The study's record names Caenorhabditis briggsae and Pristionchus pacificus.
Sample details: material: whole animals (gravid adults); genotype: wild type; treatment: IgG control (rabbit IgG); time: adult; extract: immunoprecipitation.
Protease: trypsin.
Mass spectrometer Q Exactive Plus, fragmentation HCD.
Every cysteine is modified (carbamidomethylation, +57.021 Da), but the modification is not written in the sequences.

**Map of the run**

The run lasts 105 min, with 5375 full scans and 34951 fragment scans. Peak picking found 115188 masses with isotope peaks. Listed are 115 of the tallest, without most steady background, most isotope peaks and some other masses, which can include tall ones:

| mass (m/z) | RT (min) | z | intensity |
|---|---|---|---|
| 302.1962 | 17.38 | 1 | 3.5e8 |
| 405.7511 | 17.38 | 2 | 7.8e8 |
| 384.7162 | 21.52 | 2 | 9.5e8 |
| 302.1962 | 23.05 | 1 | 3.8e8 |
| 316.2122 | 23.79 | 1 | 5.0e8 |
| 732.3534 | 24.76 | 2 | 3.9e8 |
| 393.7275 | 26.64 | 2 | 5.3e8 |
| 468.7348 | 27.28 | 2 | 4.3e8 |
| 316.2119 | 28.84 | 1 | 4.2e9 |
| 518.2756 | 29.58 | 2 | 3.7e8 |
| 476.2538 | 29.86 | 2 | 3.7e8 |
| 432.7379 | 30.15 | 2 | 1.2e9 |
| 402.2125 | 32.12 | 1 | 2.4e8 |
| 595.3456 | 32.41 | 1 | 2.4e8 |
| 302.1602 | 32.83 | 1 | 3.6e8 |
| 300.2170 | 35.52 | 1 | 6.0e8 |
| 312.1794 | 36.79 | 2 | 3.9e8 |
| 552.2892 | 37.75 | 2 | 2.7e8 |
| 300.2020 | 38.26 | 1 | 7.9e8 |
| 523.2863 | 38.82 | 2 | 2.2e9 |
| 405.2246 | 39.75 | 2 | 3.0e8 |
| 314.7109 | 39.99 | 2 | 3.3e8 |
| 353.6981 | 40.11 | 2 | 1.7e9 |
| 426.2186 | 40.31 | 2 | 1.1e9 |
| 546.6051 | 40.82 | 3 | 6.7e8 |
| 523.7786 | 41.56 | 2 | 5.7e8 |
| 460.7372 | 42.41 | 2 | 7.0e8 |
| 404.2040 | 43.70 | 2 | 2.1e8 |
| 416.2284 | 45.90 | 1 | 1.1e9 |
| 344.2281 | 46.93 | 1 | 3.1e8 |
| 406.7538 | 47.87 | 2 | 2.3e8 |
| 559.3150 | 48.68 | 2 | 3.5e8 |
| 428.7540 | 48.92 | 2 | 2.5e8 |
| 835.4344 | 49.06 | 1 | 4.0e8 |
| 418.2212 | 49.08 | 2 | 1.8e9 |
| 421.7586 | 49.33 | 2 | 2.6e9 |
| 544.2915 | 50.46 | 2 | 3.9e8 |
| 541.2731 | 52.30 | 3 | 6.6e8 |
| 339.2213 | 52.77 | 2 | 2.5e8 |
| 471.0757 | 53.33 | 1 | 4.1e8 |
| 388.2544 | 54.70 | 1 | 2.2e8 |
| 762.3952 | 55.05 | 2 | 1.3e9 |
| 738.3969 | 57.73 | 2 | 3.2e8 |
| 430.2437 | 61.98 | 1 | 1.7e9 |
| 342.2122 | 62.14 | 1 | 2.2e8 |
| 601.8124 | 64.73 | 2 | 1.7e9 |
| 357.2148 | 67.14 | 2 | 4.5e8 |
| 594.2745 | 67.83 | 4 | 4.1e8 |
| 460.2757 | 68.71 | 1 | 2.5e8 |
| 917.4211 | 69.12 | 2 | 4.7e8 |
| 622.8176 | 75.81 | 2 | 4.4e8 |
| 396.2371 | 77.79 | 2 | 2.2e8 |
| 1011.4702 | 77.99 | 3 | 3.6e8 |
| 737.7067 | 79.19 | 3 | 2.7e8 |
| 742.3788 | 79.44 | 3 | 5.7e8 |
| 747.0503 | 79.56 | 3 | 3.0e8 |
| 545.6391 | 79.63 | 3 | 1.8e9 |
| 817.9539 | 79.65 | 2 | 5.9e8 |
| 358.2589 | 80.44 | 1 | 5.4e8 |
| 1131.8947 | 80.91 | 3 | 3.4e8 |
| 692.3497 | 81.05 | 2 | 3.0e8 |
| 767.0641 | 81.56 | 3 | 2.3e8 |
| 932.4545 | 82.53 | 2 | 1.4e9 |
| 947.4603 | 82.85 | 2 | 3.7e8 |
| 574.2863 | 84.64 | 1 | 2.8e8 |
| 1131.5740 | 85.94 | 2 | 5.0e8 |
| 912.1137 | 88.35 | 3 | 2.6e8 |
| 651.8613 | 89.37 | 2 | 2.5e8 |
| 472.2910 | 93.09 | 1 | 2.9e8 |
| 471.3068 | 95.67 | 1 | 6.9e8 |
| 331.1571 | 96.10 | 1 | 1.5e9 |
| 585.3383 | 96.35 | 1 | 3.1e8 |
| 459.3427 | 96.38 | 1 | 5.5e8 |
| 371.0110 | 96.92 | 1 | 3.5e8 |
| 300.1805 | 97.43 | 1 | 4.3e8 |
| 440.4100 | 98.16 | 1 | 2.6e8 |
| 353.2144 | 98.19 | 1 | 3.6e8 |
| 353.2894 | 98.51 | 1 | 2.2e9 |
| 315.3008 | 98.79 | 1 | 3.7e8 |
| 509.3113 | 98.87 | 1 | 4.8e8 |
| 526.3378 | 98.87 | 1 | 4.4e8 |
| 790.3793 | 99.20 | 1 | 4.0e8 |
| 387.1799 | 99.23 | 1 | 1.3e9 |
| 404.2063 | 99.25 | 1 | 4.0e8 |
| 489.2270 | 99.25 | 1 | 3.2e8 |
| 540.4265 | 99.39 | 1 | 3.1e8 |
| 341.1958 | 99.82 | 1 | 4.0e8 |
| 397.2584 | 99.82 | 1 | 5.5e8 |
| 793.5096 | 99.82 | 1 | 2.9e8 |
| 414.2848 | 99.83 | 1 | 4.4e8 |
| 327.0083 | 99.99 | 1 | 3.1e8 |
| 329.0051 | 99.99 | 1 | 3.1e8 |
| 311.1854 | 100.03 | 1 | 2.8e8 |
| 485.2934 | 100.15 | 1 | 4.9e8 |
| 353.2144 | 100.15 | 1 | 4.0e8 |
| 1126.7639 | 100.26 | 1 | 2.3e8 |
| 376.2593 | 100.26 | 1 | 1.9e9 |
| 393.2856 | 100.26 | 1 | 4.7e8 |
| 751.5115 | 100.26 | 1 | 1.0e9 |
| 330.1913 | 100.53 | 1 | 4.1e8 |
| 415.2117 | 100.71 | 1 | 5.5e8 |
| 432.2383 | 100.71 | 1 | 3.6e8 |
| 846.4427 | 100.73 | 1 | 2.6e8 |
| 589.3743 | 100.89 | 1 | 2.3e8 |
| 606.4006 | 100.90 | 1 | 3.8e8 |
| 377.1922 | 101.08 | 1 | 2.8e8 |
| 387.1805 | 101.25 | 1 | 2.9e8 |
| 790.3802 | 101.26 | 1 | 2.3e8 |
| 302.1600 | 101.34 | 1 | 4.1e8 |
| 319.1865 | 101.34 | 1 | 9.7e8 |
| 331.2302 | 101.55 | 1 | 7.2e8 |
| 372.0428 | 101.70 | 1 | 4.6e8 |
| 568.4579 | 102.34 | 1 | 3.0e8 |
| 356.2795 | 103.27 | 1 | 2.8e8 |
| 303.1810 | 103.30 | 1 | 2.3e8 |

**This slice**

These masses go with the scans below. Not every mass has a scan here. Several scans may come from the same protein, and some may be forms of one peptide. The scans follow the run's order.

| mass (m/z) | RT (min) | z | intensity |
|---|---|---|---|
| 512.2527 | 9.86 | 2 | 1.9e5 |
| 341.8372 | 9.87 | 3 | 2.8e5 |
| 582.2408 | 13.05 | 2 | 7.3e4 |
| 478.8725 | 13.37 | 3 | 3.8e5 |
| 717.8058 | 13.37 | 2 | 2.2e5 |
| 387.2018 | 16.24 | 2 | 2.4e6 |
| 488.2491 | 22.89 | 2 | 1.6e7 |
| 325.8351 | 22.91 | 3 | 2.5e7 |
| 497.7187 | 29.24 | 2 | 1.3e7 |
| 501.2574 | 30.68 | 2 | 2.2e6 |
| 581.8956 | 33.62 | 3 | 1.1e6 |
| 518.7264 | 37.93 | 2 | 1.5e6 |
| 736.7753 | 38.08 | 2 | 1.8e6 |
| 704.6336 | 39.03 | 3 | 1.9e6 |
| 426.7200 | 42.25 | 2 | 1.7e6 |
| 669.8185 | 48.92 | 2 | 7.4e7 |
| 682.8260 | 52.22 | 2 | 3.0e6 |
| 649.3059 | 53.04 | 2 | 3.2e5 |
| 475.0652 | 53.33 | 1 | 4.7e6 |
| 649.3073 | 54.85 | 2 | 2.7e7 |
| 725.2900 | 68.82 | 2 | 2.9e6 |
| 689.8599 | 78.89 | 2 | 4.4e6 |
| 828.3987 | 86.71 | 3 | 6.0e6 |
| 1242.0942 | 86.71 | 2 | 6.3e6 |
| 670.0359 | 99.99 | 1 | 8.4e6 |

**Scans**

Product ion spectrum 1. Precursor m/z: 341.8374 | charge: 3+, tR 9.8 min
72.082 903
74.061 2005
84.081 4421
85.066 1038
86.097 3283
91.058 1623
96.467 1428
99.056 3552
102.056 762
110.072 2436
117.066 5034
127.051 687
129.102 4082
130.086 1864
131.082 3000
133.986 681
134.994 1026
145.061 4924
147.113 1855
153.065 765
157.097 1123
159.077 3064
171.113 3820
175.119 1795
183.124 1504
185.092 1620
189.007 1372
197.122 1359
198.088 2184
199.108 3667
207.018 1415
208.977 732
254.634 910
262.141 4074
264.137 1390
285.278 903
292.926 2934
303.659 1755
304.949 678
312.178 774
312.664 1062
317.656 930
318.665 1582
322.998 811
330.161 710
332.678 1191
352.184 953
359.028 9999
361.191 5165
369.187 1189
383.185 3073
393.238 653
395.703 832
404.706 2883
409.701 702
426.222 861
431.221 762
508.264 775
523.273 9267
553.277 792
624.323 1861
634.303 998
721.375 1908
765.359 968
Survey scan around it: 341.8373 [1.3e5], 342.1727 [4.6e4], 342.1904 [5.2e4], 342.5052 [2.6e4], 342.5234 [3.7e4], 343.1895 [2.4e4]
Peaks accounted for:
- y1 +R, 175.119
- y2 +H, 312.178
- y3 +N, 426.222
- y4 +P, 523.273
- y4²⁺, 262.141
- y5 +T, 624.323
- y5²⁺, 312.664
- y6 +P, 721.375
- y6²⁺, 361.191
- y7²⁺ +S, 404.706
- b2 +GS, 145.061
- y5-H2O²⁺, 303.659
- y6-H2O²⁺, 352.184
- y7-H2O²⁺, 395.703
- y8-H2O²⁺, 431.221
- b2-H2O, 127.051
- b3-H2O, 198.088
- a2, 117.066
- imm. T, 74.061
- imm. H, 110.072
Peptide call: GSASPTPNHR, almost certain

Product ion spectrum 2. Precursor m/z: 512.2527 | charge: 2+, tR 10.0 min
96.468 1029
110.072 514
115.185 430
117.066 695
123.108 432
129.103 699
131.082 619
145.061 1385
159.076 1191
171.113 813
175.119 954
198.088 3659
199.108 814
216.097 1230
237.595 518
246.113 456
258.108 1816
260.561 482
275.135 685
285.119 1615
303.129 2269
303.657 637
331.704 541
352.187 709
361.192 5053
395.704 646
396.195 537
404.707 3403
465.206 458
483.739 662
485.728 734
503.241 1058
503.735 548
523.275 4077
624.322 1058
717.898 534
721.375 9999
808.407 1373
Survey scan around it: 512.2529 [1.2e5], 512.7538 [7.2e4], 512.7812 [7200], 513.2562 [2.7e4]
The same neutral mass as scan 1, at another charge and at about the same time. The peaks in common include that scan's b2, y1, y4, y5, y6, y6²⁺ and y7²⁺.
Peaks accounted for:
- y1 +R, 175.119
- y4 +PNH, 523.275
- y5 +T, 624.322
- y6 +P, 721.375
- y6²⁺, 361.192
- y7 +S, 808.407
- y7²⁺, 404.707
- y9²⁺ +SA, 483.739
- b2 +GS, 145.061
- b3 +A, 216.097
- b4 +S, 303.129
- y5-H2O²⁺, 303.657
- y6-H2O²⁺, 352.187
- y7-H2O²⁺, 395.704
- y7-NH3²⁺, 396.195
- b3-H2O, 198.088
- b4-H2O, 285.119
- a2, 117.066
- a4, 275.135
- precursor-NH3²⁺, 503.735
- internal-SA-CO, 131.082
- internal-SA, 159.076
- internal-PT-CO, 171.113
- internal-PT, 199.108
- imm. H, 110.072
Peptide call: GSASPTPNHR, almost certain

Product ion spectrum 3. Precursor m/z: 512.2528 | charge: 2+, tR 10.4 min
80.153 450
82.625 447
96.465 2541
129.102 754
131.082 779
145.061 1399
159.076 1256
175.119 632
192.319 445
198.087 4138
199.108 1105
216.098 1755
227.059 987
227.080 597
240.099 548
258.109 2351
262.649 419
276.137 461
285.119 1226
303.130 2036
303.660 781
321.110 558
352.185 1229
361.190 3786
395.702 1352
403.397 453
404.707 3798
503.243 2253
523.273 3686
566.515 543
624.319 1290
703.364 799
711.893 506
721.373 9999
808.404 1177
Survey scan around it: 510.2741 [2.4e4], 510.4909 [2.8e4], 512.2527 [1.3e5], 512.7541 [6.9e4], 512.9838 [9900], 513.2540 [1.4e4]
Same precursor as scan 2 and at about the same time. Shared peaks include that scan's b4, y1, y4, y5, y6, y6²⁺, y7 and y7²⁺.
Peaks accounted for:
- y1 +R, 175.119
- y4 +PNH, 523.273
- y5 +T, 624.319
- y6 +P, 721.373
- y6²⁺, 361.190
- y7 +S, 808.404
- y7²⁺, 404.707
- b2 +GS, 145.061
- b3 +A, 216.098
- b4 +S, 303.130
- y5-H2O²⁺, 303.660
- y6-H2O, 703.364
- y6-H2O²⁺, 352.185
- y7-H2O²⁺, 395.702
- b3-H2O, 198.087
- b4-H2O, 285.119
- precursor-H2O²⁺, 503.243
- internal-SA-CO, 131.082
- internal-SA, 159.076
- internal-PT, 199.108
Peptide call: GSASPTPNHR, almost certain

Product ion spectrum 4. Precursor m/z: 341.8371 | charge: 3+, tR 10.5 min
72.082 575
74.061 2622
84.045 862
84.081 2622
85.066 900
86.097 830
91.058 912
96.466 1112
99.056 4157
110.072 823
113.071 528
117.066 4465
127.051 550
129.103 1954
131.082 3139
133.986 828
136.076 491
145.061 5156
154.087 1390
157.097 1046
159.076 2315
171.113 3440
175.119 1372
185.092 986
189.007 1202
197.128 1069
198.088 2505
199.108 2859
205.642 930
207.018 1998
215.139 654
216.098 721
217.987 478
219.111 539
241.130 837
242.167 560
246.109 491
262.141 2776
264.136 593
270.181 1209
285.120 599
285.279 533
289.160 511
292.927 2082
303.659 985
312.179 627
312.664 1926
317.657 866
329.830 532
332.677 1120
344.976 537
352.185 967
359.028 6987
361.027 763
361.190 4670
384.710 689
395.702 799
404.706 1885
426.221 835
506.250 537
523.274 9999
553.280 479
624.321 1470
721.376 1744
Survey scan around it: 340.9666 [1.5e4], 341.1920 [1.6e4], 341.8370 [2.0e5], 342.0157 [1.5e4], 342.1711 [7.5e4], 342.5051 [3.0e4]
Same precursor as scan 1. Recurring here: that scan's y3, y4, y4²⁺, y5, y5²⁺, y6, y6²⁺ and y7²⁺.
Peaks accounted for:
- y1 +R, 175.119
- y2 +H, 312.179
- y3 +N, 426.221
- y4 +P, 523.274
- y4²⁺, 262.141
- y5 +T, 624.321
- y5²⁺, 312.664
- y6 +P, 721.376
- y6²⁺, 361.190
- y7²⁺ +S, 404.706
- b2 +GS, 145.061
- b3 +A, 216.098
- y4-NH3, 506.250
- y5-H2O²⁺, 303.659
- y6-H2O²⁺, 352.185
- y7-H2O²⁺, 395.702
- b2-H2O, 127.051
- b3-H2O, 198.088
- b4-H2O, 285.120
- a2, 117.066
- internal-SA-CO, 131.082
- internal-SP-CO, 157.097
- internal-SA, 159.076
- internal-PT-CO, 171.113
- internal-SP, 185.092
- internal-PT, 199.108
- internal-SAS, 246.109
- imm. T, 74.061
- imm. H, 110.072
Peptide call: GSASPTPNHR, almost certain

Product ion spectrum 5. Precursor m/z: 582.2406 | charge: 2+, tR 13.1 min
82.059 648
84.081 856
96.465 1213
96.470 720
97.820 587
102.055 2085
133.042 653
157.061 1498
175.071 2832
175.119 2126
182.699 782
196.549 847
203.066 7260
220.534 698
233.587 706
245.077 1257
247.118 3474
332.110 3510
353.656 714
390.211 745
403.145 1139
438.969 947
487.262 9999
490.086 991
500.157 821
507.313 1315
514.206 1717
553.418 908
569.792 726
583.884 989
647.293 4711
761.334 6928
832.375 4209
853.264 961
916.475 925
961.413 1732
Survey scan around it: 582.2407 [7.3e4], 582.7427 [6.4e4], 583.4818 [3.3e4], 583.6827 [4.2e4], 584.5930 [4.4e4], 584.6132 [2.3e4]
Peaks accounted for:
- y1 +R, 175.119
- y3 +SQ, 390.211
- y4 +P, 487.262
- y5 +C, 647.293
- y6 +N, 761.334
- y7 +A, 832.375
- y8 +E, 961.413
- b2 +SD, 203.066
- b3 +E, 332.110
- b4 +A, 403.145
- b5-NH3, 500.157
- a2, 175.071
- internal-DE, 245.077
- imm. E, 102.055
- imm. C(cam), 133.042
Peptide call: SDEANCPSQR, almost certain

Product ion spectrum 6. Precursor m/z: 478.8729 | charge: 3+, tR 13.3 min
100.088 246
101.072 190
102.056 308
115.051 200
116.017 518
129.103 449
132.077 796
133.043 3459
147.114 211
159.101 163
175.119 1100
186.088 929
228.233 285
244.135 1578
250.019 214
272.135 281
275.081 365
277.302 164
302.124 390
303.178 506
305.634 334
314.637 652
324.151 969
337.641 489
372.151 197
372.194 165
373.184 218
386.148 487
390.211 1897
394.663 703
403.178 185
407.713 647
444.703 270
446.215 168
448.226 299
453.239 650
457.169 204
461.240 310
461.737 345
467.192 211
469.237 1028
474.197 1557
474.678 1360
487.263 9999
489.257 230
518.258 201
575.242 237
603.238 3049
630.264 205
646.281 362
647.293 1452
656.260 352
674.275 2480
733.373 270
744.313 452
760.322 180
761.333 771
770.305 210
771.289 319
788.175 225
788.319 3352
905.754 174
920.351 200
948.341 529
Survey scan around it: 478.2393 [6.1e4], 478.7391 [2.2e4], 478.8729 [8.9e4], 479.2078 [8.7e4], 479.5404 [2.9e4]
Relative to scan 5, this peptide measures about 271.13 Da heavier. The peaks in common include scan 5's y1, y3, y4, y5 and y6. Shifted by that mass: scan 5's b2 to 474.197 (b4 here), b3 to 603.238 (b5 here), b4 to 674.275 (b6 here).
Peaks accounted for:
- y1 +R, 175.119
- y2 +Q, 303.178
- y3 +S, 390.211
- y4 +P, 487.263
- y4²⁺, 244.135
- y5 +C, 647.293
- y5²⁺, 324.151
- y6 +N, 761.333
- b2 +DR, 272.135
- b4 +SD, 474.197
- b5 +E, 603.238
- b5²⁺, 302.124
- b6 +A, 674.275
- b6²⁺, 337.641
- b7 +N, 788.319
- b7²⁺, 394.663
- b8 +C, 948.341
- b8²⁺, 474.678
- y3-NH3, 373.184
- y5-NH3, 630.264
- y6-NH3, 744.313
- b4-NH3, 457.169
- b6-H2O, 656.260
- b7-H2O, 770.305
- b7-NH3, 771.289
- b7-NH3²⁺, 386.148
- a5, 575.242
- a6, 646.281
- a7, 760.322
- a8, 920.351
- internal-AN, 186.088
- internal-NC, 275.081
- imm. Q, 101.072
- imm. E, 102.056
- imm. C(cam), 133.043
Peptide call: DRSDEANCPSQR, almost certain

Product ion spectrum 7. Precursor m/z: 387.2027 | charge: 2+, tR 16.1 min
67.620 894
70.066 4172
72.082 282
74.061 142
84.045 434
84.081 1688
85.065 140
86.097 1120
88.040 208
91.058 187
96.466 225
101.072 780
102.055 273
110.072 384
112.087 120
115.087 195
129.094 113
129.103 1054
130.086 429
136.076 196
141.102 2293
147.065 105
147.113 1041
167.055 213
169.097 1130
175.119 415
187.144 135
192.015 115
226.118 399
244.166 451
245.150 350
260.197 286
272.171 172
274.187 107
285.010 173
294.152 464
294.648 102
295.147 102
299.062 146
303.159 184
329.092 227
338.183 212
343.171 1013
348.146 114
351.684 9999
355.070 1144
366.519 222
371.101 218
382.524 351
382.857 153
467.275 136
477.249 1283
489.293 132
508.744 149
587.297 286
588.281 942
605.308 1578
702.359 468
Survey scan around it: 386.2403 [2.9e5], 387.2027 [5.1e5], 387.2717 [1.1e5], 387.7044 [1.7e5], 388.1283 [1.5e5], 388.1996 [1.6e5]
Peaks accounted for:
- y1 +K, 147.113
- y2 +L, 260.197
- y4 +GC, 477.249
- y5 +Q, 605.308
- y5²⁺, 303.159
- y6 +P, 702.359
- y6²⁺, 351.684
- b2 +AP, 169.097
- y1-H2O, 129.103
- y1-NH3, 130.086
- y5-NH3, 588.281
- y5-NH3²⁺, 294.648
- y6-NH3²⁺, 343.171
- a2, 141.102
- internal-PQ, 226.118
- imm. P, 70.066
- imm. Q-NH3, 84.045
- imm. K-NH3, 84.081
- imm. L/I, 86.097
- imm. Q, 101.072
Peptide call: APQGCLK, more likely than not

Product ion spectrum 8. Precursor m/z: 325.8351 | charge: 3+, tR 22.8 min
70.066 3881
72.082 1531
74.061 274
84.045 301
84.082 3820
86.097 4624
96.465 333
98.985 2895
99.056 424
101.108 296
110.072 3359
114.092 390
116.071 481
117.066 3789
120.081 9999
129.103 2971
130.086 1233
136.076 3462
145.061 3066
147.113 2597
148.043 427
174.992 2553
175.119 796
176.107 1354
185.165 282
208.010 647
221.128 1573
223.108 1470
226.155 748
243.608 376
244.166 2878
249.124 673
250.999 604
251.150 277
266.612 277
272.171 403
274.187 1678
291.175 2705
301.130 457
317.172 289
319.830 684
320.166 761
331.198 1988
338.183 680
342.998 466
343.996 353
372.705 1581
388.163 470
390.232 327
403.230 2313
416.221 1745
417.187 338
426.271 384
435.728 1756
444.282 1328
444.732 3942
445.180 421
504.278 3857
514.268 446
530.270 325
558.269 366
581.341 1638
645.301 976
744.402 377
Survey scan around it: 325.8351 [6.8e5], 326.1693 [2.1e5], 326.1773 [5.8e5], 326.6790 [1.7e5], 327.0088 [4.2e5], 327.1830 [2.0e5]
Peaks accounted for:
- y1 +K, 147.113
- y1²⁺, 74.061
- y2 +P, 244.166
- y3 +S, 331.198
- y4 +L, 444.282
- y5 +H, 581.341
- y5²⁺, 291.175
- y6 +Y, 744.402
- y6²⁺, 372.705
- y7²⁺ +S, 416.221
- y8²⁺ +G, 444.732
- b2 +SG, 145.061
- b5²⁺ +SYH, 266.612
- b6 +L, 645.301
- y1-H2O, 129.103
- y1-NH3, 130.086
- y2-H2O, 226.155
- y4-H2O, 426.271
- y8-H2O²⁺, 435.728
- a2, 117.066
- precursor-H2O³⁺, 319.830
- internal-HL, 251.150
- internal-YH, 301.130
- internal-HLS, 338.183
- internal-SYH, 388.163
- internal-GSYH, 445.180
- imm. P, 70.066
- imm. K-NH3, 84.082
- imm. L/I, 86.097
- imm. K, 101.108
- imm. H, 110.072
- imm. Y, 136.076
- precursor-H2O³⁺ iso1, 320.166
Peptide call: SGSYHLSPK, almost certain

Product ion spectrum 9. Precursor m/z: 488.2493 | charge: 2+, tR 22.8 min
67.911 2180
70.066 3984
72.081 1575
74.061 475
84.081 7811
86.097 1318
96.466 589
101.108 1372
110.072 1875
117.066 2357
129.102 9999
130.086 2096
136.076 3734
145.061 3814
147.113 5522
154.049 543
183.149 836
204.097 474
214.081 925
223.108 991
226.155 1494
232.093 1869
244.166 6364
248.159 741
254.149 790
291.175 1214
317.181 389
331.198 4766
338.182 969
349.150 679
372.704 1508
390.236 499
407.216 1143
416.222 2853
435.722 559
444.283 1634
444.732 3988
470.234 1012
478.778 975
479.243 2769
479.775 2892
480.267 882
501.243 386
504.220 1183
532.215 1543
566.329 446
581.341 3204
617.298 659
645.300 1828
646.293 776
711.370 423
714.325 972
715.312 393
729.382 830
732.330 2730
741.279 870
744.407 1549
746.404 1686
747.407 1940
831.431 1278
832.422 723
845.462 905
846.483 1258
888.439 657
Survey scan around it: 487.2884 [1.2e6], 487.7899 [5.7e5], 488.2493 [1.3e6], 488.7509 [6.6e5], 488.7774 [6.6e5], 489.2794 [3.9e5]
The same neutral mass as scan 8, in a different charge state and at about the same time. The peaks in common include that scan's y3, y4, y5, y5²⁺, y6, y6²⁺, y7²⁺ and y8²⁺.
Peaks accounted for:
- y1 +K, 147.113
- y2 +P, 244.166
- y3 +S, 331.198
- y4 +L, 444.283
- y5 +H, 581.341
- y5²⁺, 291.175
- y6 +Y, 744.407
- y6²⁺, 372.704
- y7 +S, 831.431
- y7²⁺, 416.222
- y8²⁺ +G, 444.732
- b2 +SG, 145.061
- b3 +S, 232.093
- b5 +YH, 532.215
- b6 +L, 645.300
- b7 +S, 732.330
- y1-H2O, 129.102
- y1-NH3, 130.086
- y2-H2O, 226.155
- y7-H2O²⁺, 407.216
- b3-H2O, 214.081
- b7-H2O, 714.325
- a2, 117.066
- a3, 204.097
- a5, 504.220
- precursor-H2O²⁺, 479.243
- internal-HLS, 338.182
- internal-SYHL, 501.243
- imm. P, 70.066
- imm. K-NH3, 84.081
- imm. L/I, 86.097
- imm. K, 101.108
- imm. H, 110.072
- imm. Y, 136.076
Peptide call: SGSYHLSPK, almost certain

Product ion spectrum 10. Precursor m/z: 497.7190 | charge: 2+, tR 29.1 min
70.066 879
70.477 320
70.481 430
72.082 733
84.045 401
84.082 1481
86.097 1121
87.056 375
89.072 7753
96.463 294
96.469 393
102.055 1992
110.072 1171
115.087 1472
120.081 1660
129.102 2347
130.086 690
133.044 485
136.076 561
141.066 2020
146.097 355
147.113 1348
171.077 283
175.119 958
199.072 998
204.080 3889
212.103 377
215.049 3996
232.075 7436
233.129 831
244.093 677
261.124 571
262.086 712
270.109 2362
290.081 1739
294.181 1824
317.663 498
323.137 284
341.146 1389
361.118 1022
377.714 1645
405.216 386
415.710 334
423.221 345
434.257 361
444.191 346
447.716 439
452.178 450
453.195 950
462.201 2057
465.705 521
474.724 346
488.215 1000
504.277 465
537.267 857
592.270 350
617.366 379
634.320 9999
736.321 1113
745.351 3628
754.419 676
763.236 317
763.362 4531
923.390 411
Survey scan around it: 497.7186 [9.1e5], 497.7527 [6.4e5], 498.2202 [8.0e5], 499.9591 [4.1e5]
Peaks accounted for:
- y1 +K, 147.113
- y2 +F, 294.181
- y3 +E, 423.221
- y4 +N, 537.267
- y5 +P, 634.320
- y5²⁺, 317.663
- y6 +E, 763.362
- y7 +C, 923.390
- y7²⁺, 462.201
- b2 +AC, 232.075
- b3 +E, 361.118
- y1-H2O, 129.102
- y1-NH3, 130.086
- y3-H2O, 405.216
- y6-H2O, 745.351
- y7-H2O²⁺, 453.195
- a2, 204.080
- internal-PN, 212.103
- internal-NE, 244.093
- internal-CE-CO, 262.086
- internal-CE, 290.081
- internal-EPN-H2O, 323.137
- internal-EPN, 341.146
- internal-PNEF, 488.215
- imm. P, 70.066
- imm. E-H2O, 84.045
- imm. K-NH3, 84.082
- imm. N, 87.056
- imm. E, 102.055
- imm. F, 120.081
- imm. C(cam), 133.044
Peptide call: ACEPNEFK, almost certain

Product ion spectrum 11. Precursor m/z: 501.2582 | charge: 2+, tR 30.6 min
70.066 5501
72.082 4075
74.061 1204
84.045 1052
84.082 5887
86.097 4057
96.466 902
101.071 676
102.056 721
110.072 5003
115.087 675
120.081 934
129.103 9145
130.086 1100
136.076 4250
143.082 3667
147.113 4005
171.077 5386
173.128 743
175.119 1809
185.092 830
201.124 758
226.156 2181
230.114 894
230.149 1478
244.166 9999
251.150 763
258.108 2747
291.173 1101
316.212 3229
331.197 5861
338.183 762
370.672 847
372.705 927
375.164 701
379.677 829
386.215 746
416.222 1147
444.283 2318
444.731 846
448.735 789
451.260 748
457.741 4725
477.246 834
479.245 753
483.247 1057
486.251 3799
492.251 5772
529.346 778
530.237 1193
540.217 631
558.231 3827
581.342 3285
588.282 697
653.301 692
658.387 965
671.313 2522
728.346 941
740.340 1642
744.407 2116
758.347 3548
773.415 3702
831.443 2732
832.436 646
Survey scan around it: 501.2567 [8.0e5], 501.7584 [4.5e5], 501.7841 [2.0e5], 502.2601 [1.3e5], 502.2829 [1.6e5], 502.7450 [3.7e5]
Peaks accounted for:
- y1 +K, 147.113
- y2 +P, 244.166
- y3 +S, 331.197
- y4 +L, 444.283
- y5 +H, 581.342
- y5²⁺, 291.173
- y6 +Y, 744.407
- y6²⁺, 372.705
- y7 +S, 831.443
- y7²⁺, 416.222
- y8²⁺ +G, 444.731
- b2 +(+26)-SG, 171.077
- b3 +S, 258.108
- b5 +YH, 558.231
- b6 +L, 671.313
- b7 +S, 758.347
- b7²⁺, 379.677
- y1-H2O, 129.103
- y1-NH3, 130.086
- y2-H2O, 226.156
- b5-H2O, 540.217
- b6-H2O, 653.301
- b7-H2O, 740.340
- b7-H2O²⁺, 370.672
- a2, 143.082
- a3, 230.114
- a5, 530.237
- precursor-H2O²⁺, 492.251
- internal-LS-CO, 173.128
- internal-SP, 185.092
- internal-LS, 201.124
- internal-HL, 251.150
- internal-HLS, 338.183
- imm. P, 70.066
- imm. K-NH3, 84.082
- imm. L/I, 86.097
- imm. H, 110.072
- imm. Y, 136.076
Peptide call: (+26)-SGSYHLSPK, about even

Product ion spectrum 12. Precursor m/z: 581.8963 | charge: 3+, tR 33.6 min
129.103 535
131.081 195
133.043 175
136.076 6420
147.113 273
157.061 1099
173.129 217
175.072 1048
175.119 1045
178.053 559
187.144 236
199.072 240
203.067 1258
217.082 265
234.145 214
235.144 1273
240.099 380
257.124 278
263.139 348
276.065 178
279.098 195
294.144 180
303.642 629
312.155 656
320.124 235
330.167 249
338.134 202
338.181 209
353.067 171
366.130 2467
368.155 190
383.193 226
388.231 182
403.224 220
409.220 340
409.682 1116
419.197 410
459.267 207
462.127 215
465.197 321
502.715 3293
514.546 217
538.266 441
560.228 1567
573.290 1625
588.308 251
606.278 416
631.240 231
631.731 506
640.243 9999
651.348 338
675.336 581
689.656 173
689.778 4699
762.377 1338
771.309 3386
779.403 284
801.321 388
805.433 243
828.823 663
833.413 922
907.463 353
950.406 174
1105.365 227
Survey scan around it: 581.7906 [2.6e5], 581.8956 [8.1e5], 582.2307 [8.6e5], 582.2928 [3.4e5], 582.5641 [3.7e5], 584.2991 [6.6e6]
Peaks accounted for:
- y1 +R, 175.119
- y4 +CRD, 606.278
- y4²⁺, 303.642
- y6²⁺ +PD, 409.682
- y8²⁺ +GE, 502.715
- y9²⁺ +D, 560.228
- y10²⁺ +C, 640.243
- y11²⁺ +V, 689.778
- y12²⁺ +Y, 771.309
- y12³⁺, 514.546
- y13²⁺ +D, 828.823
- b2 +SD, 203.067
- b3 +Y, 366.130
- b4 +V, 465.197
- y10-H2O²⁺, 631.240
- y10-NH3²⁺, 631.731
- a2, 175.072
- a3, 338.134
- internal-YV-CO, 235.144
- internal-YV, 263.139
- internal-CD, 276.065
- internal-DY, 279.098
- internal-CDGE, 462.127
- imm. C(cam), 133.043
- imm. Y, 136.076
Peptide call: SDYVCDGEPDCRDR, almost certain

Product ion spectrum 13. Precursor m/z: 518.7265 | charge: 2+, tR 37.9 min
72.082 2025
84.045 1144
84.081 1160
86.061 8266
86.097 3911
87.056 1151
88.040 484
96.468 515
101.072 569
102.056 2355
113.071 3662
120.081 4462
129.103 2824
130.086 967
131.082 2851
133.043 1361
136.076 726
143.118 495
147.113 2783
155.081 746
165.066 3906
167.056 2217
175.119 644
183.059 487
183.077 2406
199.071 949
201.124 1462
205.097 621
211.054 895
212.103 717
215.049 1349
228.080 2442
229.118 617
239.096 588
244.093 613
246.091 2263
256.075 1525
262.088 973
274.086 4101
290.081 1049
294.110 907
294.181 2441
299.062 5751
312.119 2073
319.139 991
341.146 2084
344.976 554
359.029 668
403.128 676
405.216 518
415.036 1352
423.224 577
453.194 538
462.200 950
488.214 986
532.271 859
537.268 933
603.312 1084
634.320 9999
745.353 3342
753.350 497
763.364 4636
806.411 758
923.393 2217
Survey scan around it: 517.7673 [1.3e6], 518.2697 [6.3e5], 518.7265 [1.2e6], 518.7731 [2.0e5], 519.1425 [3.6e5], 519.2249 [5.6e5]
Relative to scan 10, the neutral mass is about 42.01 Da heavier. The peaks in common include scan 10's y1, y2, y3, y4, y5, y6, y7 and y7²⁺. Shifted by that mass: that scan's b2 to 274.086, b3 to 403.128.
Peaks accounted for:
- y1 +K, 147.113
- y2 +F, 294.181
- y3 +E, 423.224
- y4 +N, 537.268
- y5 +P, 634.320
- y6 +E, 763.364
- y7 +C, 923.393
- y7²⁺, 462.200
- b2 +(ac)-AC, 274.086
- b3 +E, 403.128
- y1-H2O, 129.103
- y1-NH3, 130.086
- y3-H2O, 405.216
- y6-H2O, 745.353
- y7-H2O²⁺, 453.194
- b2-H2O, 256.075
- a1, 86.061
- a2, 246.091
- internal-PN, 212.103
- internal-NE, 244.093
- internal-CE-CO, 262.088
- internal-CE, 290.081
- internal-EPN, 341.146
- internal-PNEF, 488.214
- imm. E-H2O, 84.045
- imm. K-NH3, 84.081
- imm. N, 87.056
- imm. E, 102.056
- imm. F, 120.081
- imm. C(cam), 133.043
Peptide call: (ac)-ACEPNEFK, more likely than not

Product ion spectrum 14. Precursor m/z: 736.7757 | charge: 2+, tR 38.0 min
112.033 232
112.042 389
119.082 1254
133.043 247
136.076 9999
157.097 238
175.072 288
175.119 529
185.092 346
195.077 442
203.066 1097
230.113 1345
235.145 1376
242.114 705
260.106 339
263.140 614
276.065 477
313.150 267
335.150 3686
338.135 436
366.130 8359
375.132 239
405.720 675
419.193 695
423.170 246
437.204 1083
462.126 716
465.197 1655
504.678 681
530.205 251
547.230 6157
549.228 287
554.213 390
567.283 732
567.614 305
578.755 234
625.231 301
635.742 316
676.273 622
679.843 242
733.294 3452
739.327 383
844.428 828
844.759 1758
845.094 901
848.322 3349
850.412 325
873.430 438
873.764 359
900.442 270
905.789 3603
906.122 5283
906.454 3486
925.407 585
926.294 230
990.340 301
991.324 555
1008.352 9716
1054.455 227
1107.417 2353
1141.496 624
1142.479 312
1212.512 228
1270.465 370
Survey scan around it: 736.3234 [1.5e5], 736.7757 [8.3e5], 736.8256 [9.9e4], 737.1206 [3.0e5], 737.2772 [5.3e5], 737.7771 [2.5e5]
Compared with scan 12, the neutral mass is about 271.13 Da lighter. The peaks in common include that scan's b2, b3, b4 and y1. Shifted by that mass, divided by the ion's charge: scan 12's y4 to 335.150 (y2 here), y10²⁺ to 504.678 (y8²⁺ here), y11²⁺ to 554.213 (y9²⁺ here), y12²⁺ to 635.742 (y10²⁺ here).
Peaks accounted for:
- y1 +R, 175.119
- y2 +C, 335.150
- y4 +PD, 547.230
- y5 +E, 676.273
- y6 +G, 733.294
- y7 +D, 848.322
- y8 +C, 1008.352
- y8²⁺, 504.678
- y9 +V, 1107.417
- y9²⁺, 554.213
- y10²⁺ +Y, 635.742
- b2 +SD, 203.066
- b3 +Y, 366.130
- b4 +V, 465.197
- b5 +C, 625.231
- y4-NH3, 530.205
- y8-H2O, 990.340
- y8-NH3, 991.324
- a2, 175.072
- a3, 338.135
- a4, 437.204
- internal-YV-CO, 235.145
- internal-VC, 260.106
- internal-YV, 263.140
- internal-CD, 276.065
- internal-VCD, 375.132
- internal-YVC, 423.170
- internal-CDGE, 462.126
- imm. C(cam), 133.043
- imm. Y, 136.076
Peptide call: SDYVCDGEPDCR, almost certain

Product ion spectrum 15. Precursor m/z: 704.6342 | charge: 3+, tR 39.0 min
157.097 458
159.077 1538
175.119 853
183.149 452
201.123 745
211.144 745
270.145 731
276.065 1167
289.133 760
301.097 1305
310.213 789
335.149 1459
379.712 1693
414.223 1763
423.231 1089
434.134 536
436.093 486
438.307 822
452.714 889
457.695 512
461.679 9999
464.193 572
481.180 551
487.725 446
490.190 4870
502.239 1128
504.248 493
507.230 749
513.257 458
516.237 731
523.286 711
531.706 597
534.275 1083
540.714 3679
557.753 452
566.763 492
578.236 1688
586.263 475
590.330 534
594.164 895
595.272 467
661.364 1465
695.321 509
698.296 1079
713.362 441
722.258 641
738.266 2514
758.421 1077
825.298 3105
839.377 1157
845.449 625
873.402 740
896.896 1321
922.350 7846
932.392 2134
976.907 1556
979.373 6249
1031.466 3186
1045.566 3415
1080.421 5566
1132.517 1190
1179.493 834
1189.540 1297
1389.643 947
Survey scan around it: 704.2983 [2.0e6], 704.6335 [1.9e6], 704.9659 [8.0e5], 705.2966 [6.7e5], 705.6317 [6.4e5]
Peaks accounted for:
- y1 +R, 175.119
- y2 +C, 335.149
- y3 +E, 464.193
- y4 +N, 578.236
- y5 +C, 738.266
- y6 +S, 825.298
- y7 +P, 922.350
- y7²⁺, 461.679
- y8 +G, 979.373
- y8²⁺, 490.190
- y9 +T, 1080.421
- y9²⁺, 540.714
- y10 +V, 1179.493
- y12²⁺ +PL, 695.321
- y14²⁺ +CK, 839.377
- y15²⁺ +D, 896.896
- y16²⁺ +C, 976.907
- b2 +GT, 159.077
- b4 +CD, 434.134
- b5 +C, 594.164
- b6 +K, 722.258
- b8 +PL, 932.392
- b9 +V, 1031.466
- b9²⁺, 516.237
- b10 +T, 1132.517
- b10²⁺, 566.763
- b11 +G, 1189.540
- b11²⁺, 595.272
- y8-H2O²⁺, 481.180
- y9-H2O²⁺, 531.706
- b3-H2O, 301.097
- b8-H2O²⁺, 457.695
- b9-H2O²⁺, 507.230
- b10-H2O²⁺, 557.753
- b11-H2O²⁺, 586.263
- precursor-H2O³⁺, 698.296
- internal-PL-CO, 183.149
- internal-VT, 201.123
- internal-PL, 211.144
- internal-CD, 276.065
- internal-CK, 289.133
- internal-PLV, 310.213
- internal-CDC, 436.093
- internal-KPLV, 438.307
Peptide call: GTCDCKPLVTGPSCNECR selected as M+1, almost certain

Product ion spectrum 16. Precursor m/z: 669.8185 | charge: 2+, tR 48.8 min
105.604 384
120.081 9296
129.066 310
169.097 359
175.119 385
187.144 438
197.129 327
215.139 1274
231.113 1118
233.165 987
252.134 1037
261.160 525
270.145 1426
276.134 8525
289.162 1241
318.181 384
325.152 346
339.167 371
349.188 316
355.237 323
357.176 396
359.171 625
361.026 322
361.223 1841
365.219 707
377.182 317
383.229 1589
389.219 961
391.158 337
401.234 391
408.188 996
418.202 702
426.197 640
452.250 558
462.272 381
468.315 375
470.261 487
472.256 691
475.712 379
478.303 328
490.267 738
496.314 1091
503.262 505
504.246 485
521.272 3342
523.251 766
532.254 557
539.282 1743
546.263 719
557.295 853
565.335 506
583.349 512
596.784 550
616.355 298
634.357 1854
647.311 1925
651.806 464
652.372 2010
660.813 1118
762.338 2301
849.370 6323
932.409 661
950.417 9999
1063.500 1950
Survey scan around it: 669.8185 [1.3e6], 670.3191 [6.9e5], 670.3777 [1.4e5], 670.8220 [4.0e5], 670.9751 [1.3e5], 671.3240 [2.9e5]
Peaks accounted for:
- y1 +R, 175.119
- y3 +GG, 289.162
- y4 +E, 418.202
- y5 +Q, 546.263
- y6 +T, 647.311
- y7 +D, 762.338
- y8 +S, 849.370
- y9 +T, 950.417
- y9²⁺, 475.712
- y10 +L, 1063.500
- y10²⁺, 532.254
- b2 +AG, 129.066
- b3 +F, 276.134
- b4 +L, 389.219
- b5 +T, 490.267
- y9-H2O, 932.409
- y10-H2O²⁺, 523.251
- y11-H2O²⁺, 596.784
- b5-H2O, 472.256
- a4, 361.223
- a5, 462.272
- precursor-H2O²⁺, 660.813
- internal-LT-CO, 187.144
- internal-LT-H2O, 197.129
- internal-LT, 215.139
- internal-FL-CO, 233.165
- internal-FL, 261.160
- internal-GFL, 318.181
- imm. F, 120.081
Peptide call: AGFLTSDTQEGGR, almost certain

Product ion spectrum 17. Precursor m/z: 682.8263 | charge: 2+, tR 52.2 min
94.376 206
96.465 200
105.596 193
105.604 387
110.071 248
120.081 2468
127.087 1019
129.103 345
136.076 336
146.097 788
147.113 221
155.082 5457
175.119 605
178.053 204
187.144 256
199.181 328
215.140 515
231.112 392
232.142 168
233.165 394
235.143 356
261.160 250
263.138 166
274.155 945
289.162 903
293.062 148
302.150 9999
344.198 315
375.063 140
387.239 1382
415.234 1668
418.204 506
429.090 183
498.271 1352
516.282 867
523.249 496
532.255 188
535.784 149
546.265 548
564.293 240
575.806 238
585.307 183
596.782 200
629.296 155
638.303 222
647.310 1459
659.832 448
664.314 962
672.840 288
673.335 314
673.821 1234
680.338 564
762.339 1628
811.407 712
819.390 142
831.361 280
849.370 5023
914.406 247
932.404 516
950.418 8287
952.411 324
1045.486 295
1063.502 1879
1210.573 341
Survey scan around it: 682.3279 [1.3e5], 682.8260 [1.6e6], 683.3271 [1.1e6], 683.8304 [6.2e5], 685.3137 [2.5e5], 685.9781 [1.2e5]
Compared with scan 16, the neutral mass is about 26.02 Da heavier. Recurring here: that scan's y4, y5, y6, y7, y8, y9, y10 and y10²⁺. Shifted by that mass: that scan's b2 to 155.082, b3 to 302.150, b4 to 415.234, b5 to 516.282.
Peaks accounted for:
- y1 +R, 175.119
- y2 +G, 232.142
- y3 +G, 289.162
- y4 +E, 418.204
- y5 +Q, 546.265
- y6 +T, 647.310
- y7 +D, 762.339
- y8 +S, 849.370
- y9 +T, 950.418
- y10 +L, 1063.502
- y10²⁺, 532.255
- y11 +F, 1210.573
- b2 +(+26)-AG, 155.082
- b3 +F, 302.150
- b4 +L, 415.234
- b5 +T, 516.282
- b8 +SDT, 819.390
- y6-H2O, 629.296
- y8-H2O, 831.361
- y9-H2O, 932.404
- y10-H2O, 1045.486
- y10-H2O²⁺, 523.249
- y11-H2O²⁺, 596.782
- b5-H2O, 498.271
- b6-H2O, 585.307
- a2, 127.087
- a3, 274.155
- a4, 387.239
- precursor-H2O²⁺, 673.821
- internal-LT-CO, 187.144
- internal-LT, 215.140
- internal-FL-CO, 233.165
- internal-FL, 261.160
- imm. F, 120.081
Peptide call: (+26)-AGFLTSDTQEGGR, highly likely

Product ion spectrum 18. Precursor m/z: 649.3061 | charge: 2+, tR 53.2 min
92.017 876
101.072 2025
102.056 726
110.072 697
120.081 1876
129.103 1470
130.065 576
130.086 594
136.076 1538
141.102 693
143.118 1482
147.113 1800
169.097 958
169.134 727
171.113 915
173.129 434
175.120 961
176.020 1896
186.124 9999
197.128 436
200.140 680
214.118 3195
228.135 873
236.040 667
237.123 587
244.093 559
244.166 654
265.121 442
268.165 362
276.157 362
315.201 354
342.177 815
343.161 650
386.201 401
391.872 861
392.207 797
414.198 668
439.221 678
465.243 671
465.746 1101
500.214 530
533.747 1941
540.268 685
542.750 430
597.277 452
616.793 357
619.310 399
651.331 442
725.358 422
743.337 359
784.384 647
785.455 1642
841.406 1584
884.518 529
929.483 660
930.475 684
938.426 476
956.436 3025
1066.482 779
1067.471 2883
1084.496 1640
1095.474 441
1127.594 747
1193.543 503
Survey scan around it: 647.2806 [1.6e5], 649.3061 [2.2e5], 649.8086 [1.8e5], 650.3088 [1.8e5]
Peaks accounted for:
- y1 +K, 147.113
- y2 +E, 276.157
- y3 +Y, 439.221
- y4 +T, 540.268
- y6 +PF, 784.384
- y7 +G, 841.406
- y8 +D, 956.436
- y9 +Q, 1084.496
- y9²⁺, 542.750
- b2 +NV, 214.118
- b3 +Q, 342.177
- y1-H2O, 129.103
- y1-NH3, 130.086
- y8-H2O, 938.426
- y9-H2O, 1066.482
- y9-NH3, 1067.471
- y9-H2O²⁺, 533.747
- a2, 186.124
- internal-VQ-CO, 200.140
- internal-VQ, 228.135
- internal-TY-CO, 237.123
- internal-QD, 244.093
- internal-TY, 265.121
- internal-VQD, 343.161
- imm. Q, 101.072
- imm. E, 102.056
- imm. F, 120.081
- imm. Y, 136.076
Peptide call: NVQDGPFTYEK, almost certain

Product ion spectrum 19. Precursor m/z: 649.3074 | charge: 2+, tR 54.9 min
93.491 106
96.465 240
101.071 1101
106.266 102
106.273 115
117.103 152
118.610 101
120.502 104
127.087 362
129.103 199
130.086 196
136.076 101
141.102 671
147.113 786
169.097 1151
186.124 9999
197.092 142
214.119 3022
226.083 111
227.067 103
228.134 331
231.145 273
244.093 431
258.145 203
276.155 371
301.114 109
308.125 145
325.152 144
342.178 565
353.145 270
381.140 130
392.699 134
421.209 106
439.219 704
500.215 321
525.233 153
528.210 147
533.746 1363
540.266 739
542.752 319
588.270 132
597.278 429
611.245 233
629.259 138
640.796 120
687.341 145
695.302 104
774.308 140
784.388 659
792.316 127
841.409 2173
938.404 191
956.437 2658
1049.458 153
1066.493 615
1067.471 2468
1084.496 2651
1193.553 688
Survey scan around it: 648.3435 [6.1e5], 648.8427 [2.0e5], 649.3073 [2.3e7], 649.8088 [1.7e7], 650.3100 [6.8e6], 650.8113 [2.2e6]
Same precursor as scan 18, but 2 min later. Shared peaks include that scan's y2, y3, y4, y6, y7, y8, y9 and y9²⁺.
Peaks accounted for:
- y1 +K, 147.113
- y2 +E, 276.155
- y3 +Y, 439.219
- y4 +T, 540.266
- y5 +F, 687.341
- y6 +P, 784.388
- y6²⁺, 392.699
- y7 +G, 841.409
- y7²⁺, 421.209
- y8 +D, 956.437
- y9 +Q, 1084.496
- y9²⁺, 542.752
- b2 +NV, 214.119
- b3 +Q, 342.178
- y1-H2O, 129.103
- y1-NH3, 130.086
- y2-H2O, 258.145
- y9-H2O, 1066.493
- y9-NH3, 1067.471
- y9-H2O²⁺, 533.746
- b2-NH3, 197.092
- b3-NH3, 325.152
- a2, 186.124
- precursor-NH3²⁺, 640.796
- internal-VQ, 228.134
- internal-QD, 244.093
- internal-QDG, 301.114
- imm. Q, 101.071
- imm. Y, 136.076
Peptide call: NVQDGPFTYEK, almost certain

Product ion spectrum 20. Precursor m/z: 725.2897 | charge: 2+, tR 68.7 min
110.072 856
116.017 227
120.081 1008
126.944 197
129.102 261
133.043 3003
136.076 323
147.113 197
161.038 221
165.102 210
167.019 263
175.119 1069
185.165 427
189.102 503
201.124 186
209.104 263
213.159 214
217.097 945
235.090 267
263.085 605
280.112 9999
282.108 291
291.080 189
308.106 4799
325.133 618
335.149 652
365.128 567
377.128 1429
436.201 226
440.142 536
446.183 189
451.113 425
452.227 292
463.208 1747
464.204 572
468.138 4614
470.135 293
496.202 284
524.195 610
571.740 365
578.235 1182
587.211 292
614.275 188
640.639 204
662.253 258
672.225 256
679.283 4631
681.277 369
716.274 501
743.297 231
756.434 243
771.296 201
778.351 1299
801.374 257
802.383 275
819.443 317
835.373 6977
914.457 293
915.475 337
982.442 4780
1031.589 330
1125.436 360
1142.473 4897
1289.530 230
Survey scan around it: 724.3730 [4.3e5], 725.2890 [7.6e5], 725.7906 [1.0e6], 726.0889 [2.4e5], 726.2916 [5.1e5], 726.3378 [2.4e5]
Peaks accounted for:
- y1 +R, 175.119
- y2 +C, 335.149
- y3 +Q, 463.208
- y4 +D, 578.235
- y5 +T, 679.283
- y6 +V, 778.351
- y7 +G, 835.373
- y8 +F, 982.442
- y9 +C, 1142.473
- y9²⁺, 571.740
- y10 +F, 1289.530
- b2 +CF, 308.106
- b3 +C, 468.138
- b5 +FG, 672.225
- b6 +V, 771.296
- y3-NH3, 446.183
- y5-NH3, 662.253
- y9-NH3, 1125.436
- a1, 133.043
- a2, 280.112
- a3, 440.142
- a6, 743.297
- internal-VT, 201.124
- internal-CFG, 365.128
- imm. F, 120.081
Peptide call: CFCFGVTDQCR, almost certain

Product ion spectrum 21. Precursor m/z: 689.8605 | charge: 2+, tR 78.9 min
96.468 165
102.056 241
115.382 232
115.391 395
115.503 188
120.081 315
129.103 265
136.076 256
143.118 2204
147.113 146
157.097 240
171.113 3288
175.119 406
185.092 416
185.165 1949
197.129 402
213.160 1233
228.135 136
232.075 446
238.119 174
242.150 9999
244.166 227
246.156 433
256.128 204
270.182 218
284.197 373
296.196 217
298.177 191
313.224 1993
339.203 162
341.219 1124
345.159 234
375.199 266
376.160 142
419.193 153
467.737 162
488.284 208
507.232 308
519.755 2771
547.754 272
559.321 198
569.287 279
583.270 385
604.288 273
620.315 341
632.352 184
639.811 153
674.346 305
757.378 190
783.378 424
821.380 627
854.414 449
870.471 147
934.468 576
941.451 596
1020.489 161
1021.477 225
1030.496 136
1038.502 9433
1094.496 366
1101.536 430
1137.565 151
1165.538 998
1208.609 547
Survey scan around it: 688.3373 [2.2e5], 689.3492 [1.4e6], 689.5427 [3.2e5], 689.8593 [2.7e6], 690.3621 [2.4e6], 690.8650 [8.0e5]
Peaks accounted for:
- y1 +R, 175.119
- y3 +NW(diox), 507.232
- y4 +I, 620.315
- y5 +Y, 783.378
- y6 +A, 854.414
- y7 +S, 941.451
- y8 +P, 1038.502
- y8²⁺, 519.755
- y9 +V, 1137.565
- y9²⁺, 569.287
- y10 +A, 1208.609
- b2 +AV, 171.113
- b3 +A, 242.150
- b4 +V, 341.219
- y2-NH3, 376.160
- y8-H2O, 1020.489
- y8-NH3, 1021.477
- a2, 143.118
- a4, 313.224
- internal-PS-CO, 157.097
- internal-PS, 185.092
- internal-VP, 197.129
- internal-IN, 228.135
- internal-PSA-H2O, 238.119
- internal-PSA, 256.128
- internal-VAV, 270.182
- internal-PSAY, 419.193
- imm. Y, 136.076
Peptide call: AVAVPSAYINW(diox)R, highly likely

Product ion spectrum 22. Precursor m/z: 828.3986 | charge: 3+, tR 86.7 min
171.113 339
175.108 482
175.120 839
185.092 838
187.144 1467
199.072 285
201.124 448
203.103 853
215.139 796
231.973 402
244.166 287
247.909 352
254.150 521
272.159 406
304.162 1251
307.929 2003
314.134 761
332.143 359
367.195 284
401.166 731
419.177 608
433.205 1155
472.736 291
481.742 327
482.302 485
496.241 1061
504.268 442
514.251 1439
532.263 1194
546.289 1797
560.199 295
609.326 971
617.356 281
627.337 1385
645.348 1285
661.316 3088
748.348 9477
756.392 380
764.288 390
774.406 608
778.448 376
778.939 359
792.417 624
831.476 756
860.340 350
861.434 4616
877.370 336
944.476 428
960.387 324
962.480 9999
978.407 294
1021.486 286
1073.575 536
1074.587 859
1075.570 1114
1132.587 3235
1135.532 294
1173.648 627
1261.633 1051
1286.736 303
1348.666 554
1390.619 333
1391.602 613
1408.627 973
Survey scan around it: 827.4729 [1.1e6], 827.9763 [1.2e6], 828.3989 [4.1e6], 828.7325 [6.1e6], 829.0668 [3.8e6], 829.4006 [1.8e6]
Peaks accounted for:
- y1 +R, 175.120
- y2 +E, 304.162
- y3 +E, 433.205
- y4 +I, 546.289
- y5 +D, 661.316
- y6 +S, 748.348
- y7 +L, 861.434
- y8 +T, 962.480
- y8²⁺, 481.742
- y9 +I, 1075.570
- y10 +G, 1132.587
- y11 +E, 1261.633
- y12 +S, 1348.666
- b2 +TT, 203.103
- b3 +E, 332.143
- b4 +S, 419.177
- b5 +L, 532.263
- b6 +L, 645.348
- b7 +F, 792.417
- b9 +DN, 1021.486
- b10 +N, 1135.532
- b13 +SEG, 1408.627
- y8-H2O, 944.476
- y8-H2O²⁺, 472.736
- b2-H2O, 185.092
- b3-H2O, 314.134
- b4-H2O, 401.166
- b5-H2O, 514.251
- b6-H2O, 627.337
- b7-H2O, 774.406
- b13-H2O, 1390.619
- b13-NH3, 1391.602
- a2, 175.108
- a5, 504.268
- a6, 617.356
- internal-GI, 171.113
- internal-IT-CO, 187.144
- internal-SL, 201.124
- internal-IT, 215.139
- internal-GIT-H2O, 254.150
- internal-GIT, 272.159
Peptide call: TTESLLFDNNSEGITLSDIEER, almost certain

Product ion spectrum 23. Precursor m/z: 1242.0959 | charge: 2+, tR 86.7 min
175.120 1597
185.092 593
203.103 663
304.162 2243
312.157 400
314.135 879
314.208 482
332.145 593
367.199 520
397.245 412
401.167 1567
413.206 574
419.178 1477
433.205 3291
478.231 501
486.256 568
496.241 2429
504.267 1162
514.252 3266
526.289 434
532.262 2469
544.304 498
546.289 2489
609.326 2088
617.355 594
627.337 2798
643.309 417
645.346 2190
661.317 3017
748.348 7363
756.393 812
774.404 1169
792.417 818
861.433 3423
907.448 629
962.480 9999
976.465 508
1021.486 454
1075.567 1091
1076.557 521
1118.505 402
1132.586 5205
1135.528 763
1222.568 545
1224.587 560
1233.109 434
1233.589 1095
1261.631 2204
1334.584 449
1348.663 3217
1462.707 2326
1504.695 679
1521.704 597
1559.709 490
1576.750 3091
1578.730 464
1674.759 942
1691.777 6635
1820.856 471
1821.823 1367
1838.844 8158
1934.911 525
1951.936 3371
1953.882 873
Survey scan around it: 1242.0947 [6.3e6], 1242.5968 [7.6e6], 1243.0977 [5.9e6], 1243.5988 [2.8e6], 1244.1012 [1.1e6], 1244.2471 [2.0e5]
The same neutral mass as scan 22, at another charge and at about the same time. The peaks in common include scan 22's y5, y6, y7, y8, y9, y10, y11 and y12.
Peaks accounted for:
- y1 +R, 175.120
- y2 +E, 304.162
- y3 +E, 433.205
- y4 +I, 546.289
- y5 +D, 661.317
- y6 +S, 748.348
- y7 +L, 861.433
- y8 +T, 962.480
- y9 +I, 1075.567
- y10 +G, 1132.586
- y11 +E, 1261.631
- y12 +S, 1348.663
- y13 +N, 1462.707
- y14 +N, 1576.750
- y15 +D, 1691.777
- y16 +F, 1838.844
- y17 +L, 1951.936
- y17²⁺, 976.465
- b2 +TT, 203.103
- b3 +E, 332.145
- b4 +S, 419.178
- b5 +L, 532.262
- b6 +L, 645.346
- b7 +F, 792.417
- b8 +D, 907.448
- b9 +N, 1021.486
- b10 +N, 1135.528
- b11 +S, 1222.568
- b14 +EGI, 1521.704
- y5-H2O, 643.309
- y14-NH3, 1559.709
- y15-NH3, 1674.759
- y16-NH3, 1821.823
- y17-NH3, 1934.911
- b2-H2O, 185.092
- b3-H2O, 314.135
- b4-H2O, 401.167
- b5-H2O, 514.252
- b6-H2O, 627.337
- b7-H2O, 774.404
- b10-NH3, 1118.505
- b12-NH3, 1334.584
- b14-NH3, 1504.695
- a5, 504.267
- a6, 617.355
- precursor-NH3²⁺, 1233.589
- internal-SLL, 314.208
Peptide call: TTESLLFDNNSEGITLSDIEER, almost certain

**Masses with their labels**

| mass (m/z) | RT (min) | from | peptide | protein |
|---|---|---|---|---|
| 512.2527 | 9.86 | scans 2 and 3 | GSASPTPNHR | Basement membrane-specific heparan sulfate proteoglycan core protein (A0A8R1YA67) |
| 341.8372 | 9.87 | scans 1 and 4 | GSASPTPNHR | Basement membrane-specific heparan sulfate proteoglycan core protein (A0A8R1YA67) |
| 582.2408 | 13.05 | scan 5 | SDEANCPSQR | Basement membrane-specific heparan sulfate proteoglycan core protein (A0A8R1YA67) |
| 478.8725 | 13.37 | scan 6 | DRSDEANCPSQR | Basement membrane-specific heparan sulfate proteoglycan core protein (A0A8R1YA67) |
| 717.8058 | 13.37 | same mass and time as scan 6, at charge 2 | DRSDEANCPSQR | Basement membrane-specific heparan sulfate proteoglycan core protein (A0A8R1YA67) |
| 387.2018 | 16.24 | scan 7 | APQGCLK (uncertain) | Basement membrane-specific heparan sulfate proteoglycan core protein (A0A8R1YA67), if the peptide is right |
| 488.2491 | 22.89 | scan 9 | SGSYHLSPK | Basement membrane-specific heparan sulfate proteoglycan core protein (A0A8R1YA67) |
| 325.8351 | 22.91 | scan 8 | SGSYHLSPK | Basement membrane-specific heparan sulfate proteoglycan core protein (A0A8R1YA67) |
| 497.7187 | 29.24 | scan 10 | ACEPNEFK | Basement membrane-specific heparan sulfate proteoglycan core protein (A0A8R1YA67) |
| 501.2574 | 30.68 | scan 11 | (+26)-SGSYHLSPK (only a guess) | Basement membrane-specific heparan sulfate proteoglycan core protein (A0A8R1YA67), if the peptide is right |
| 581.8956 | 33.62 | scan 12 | SDYVCDGEPDCRDR | Basement membrane-specific heparan sulfate proteoglycan core protein (A0A8R1YA67) |
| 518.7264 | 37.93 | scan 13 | (ac)-ACEPNEFK (uncertain) | Basement membrane-specific heparan sulfate proteoglycan core protein (A0A8R1YA67), if the peptide is right |
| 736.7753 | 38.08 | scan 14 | SDYVCDGEPDCR | Basement membrane-specific heparan sulfate proteoglycan core protein (A0A8R1YA67) |
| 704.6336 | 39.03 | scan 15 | GTCDCKPLVTGPSCNECR selected as M+1 | Basement membrane-specific heparan sulfate proteoglycan core protein (A0A8R1YA67) |
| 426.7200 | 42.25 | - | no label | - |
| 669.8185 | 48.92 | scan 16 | AGFLTSDTQEGGR | Basement membrane-specific heparan sulfate proteoglycan core protein (A0A8R1YA67) |
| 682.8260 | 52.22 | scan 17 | (+26)-AGFLTSDTQEGGR | Basement membrane-specific heparan sulfate proteoglycan core protein (A0A8R1YA67) |
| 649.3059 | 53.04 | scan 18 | NVQDGPFTYEK | Basement membrane-specific heparan sulfate proteoglycan core protein (A0A8R1YA67) |
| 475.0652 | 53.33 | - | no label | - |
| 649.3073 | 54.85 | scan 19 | NVQDGPFTYEK | Basement membrane-specific heparan sulfate proteoglycan core protein (A0A8R1YA67) |
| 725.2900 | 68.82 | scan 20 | CFCFGVTDQCR | Basement membrane-specific heparan sulfate proteoglycan core protein (A0A8R1YA67) |
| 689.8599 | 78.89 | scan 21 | AVAVPSAYINW(diox)R | Basement membrane-specific heparan sulfate proteoglycan core protein (A0A8R1YA67) |
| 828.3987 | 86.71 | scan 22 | TTESLLFDNNSEGITLSDIEER | Basement membrane-specific heparan sulfate proteoglycan core protein (A0A8R1YA67) |
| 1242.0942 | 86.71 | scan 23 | TTESLLFDNNSEGITLSDIEER | Basement membrane-specific heparan sulfate proteoglycan core protein (A0A8R1YA67) |
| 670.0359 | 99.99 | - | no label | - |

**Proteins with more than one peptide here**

- Scans 1, 2, 3, 4, 5, 6, 8, 9, 10, 12, 14, 15, 16, 17, 18, 19, 20, 21, 22 and 23: 13 peptides of Basement membrane-specific heparan sulfate proteoglycan core protein (WBGene00099475, A0A8R1YA67, Pristionchus pacificus). These scans cover residues 916-947, 1046-1057, 1313-1349, 1357-1367 and 1374-1419 of its 4748 residues. Scans 7, 11 and 13 may belong here too.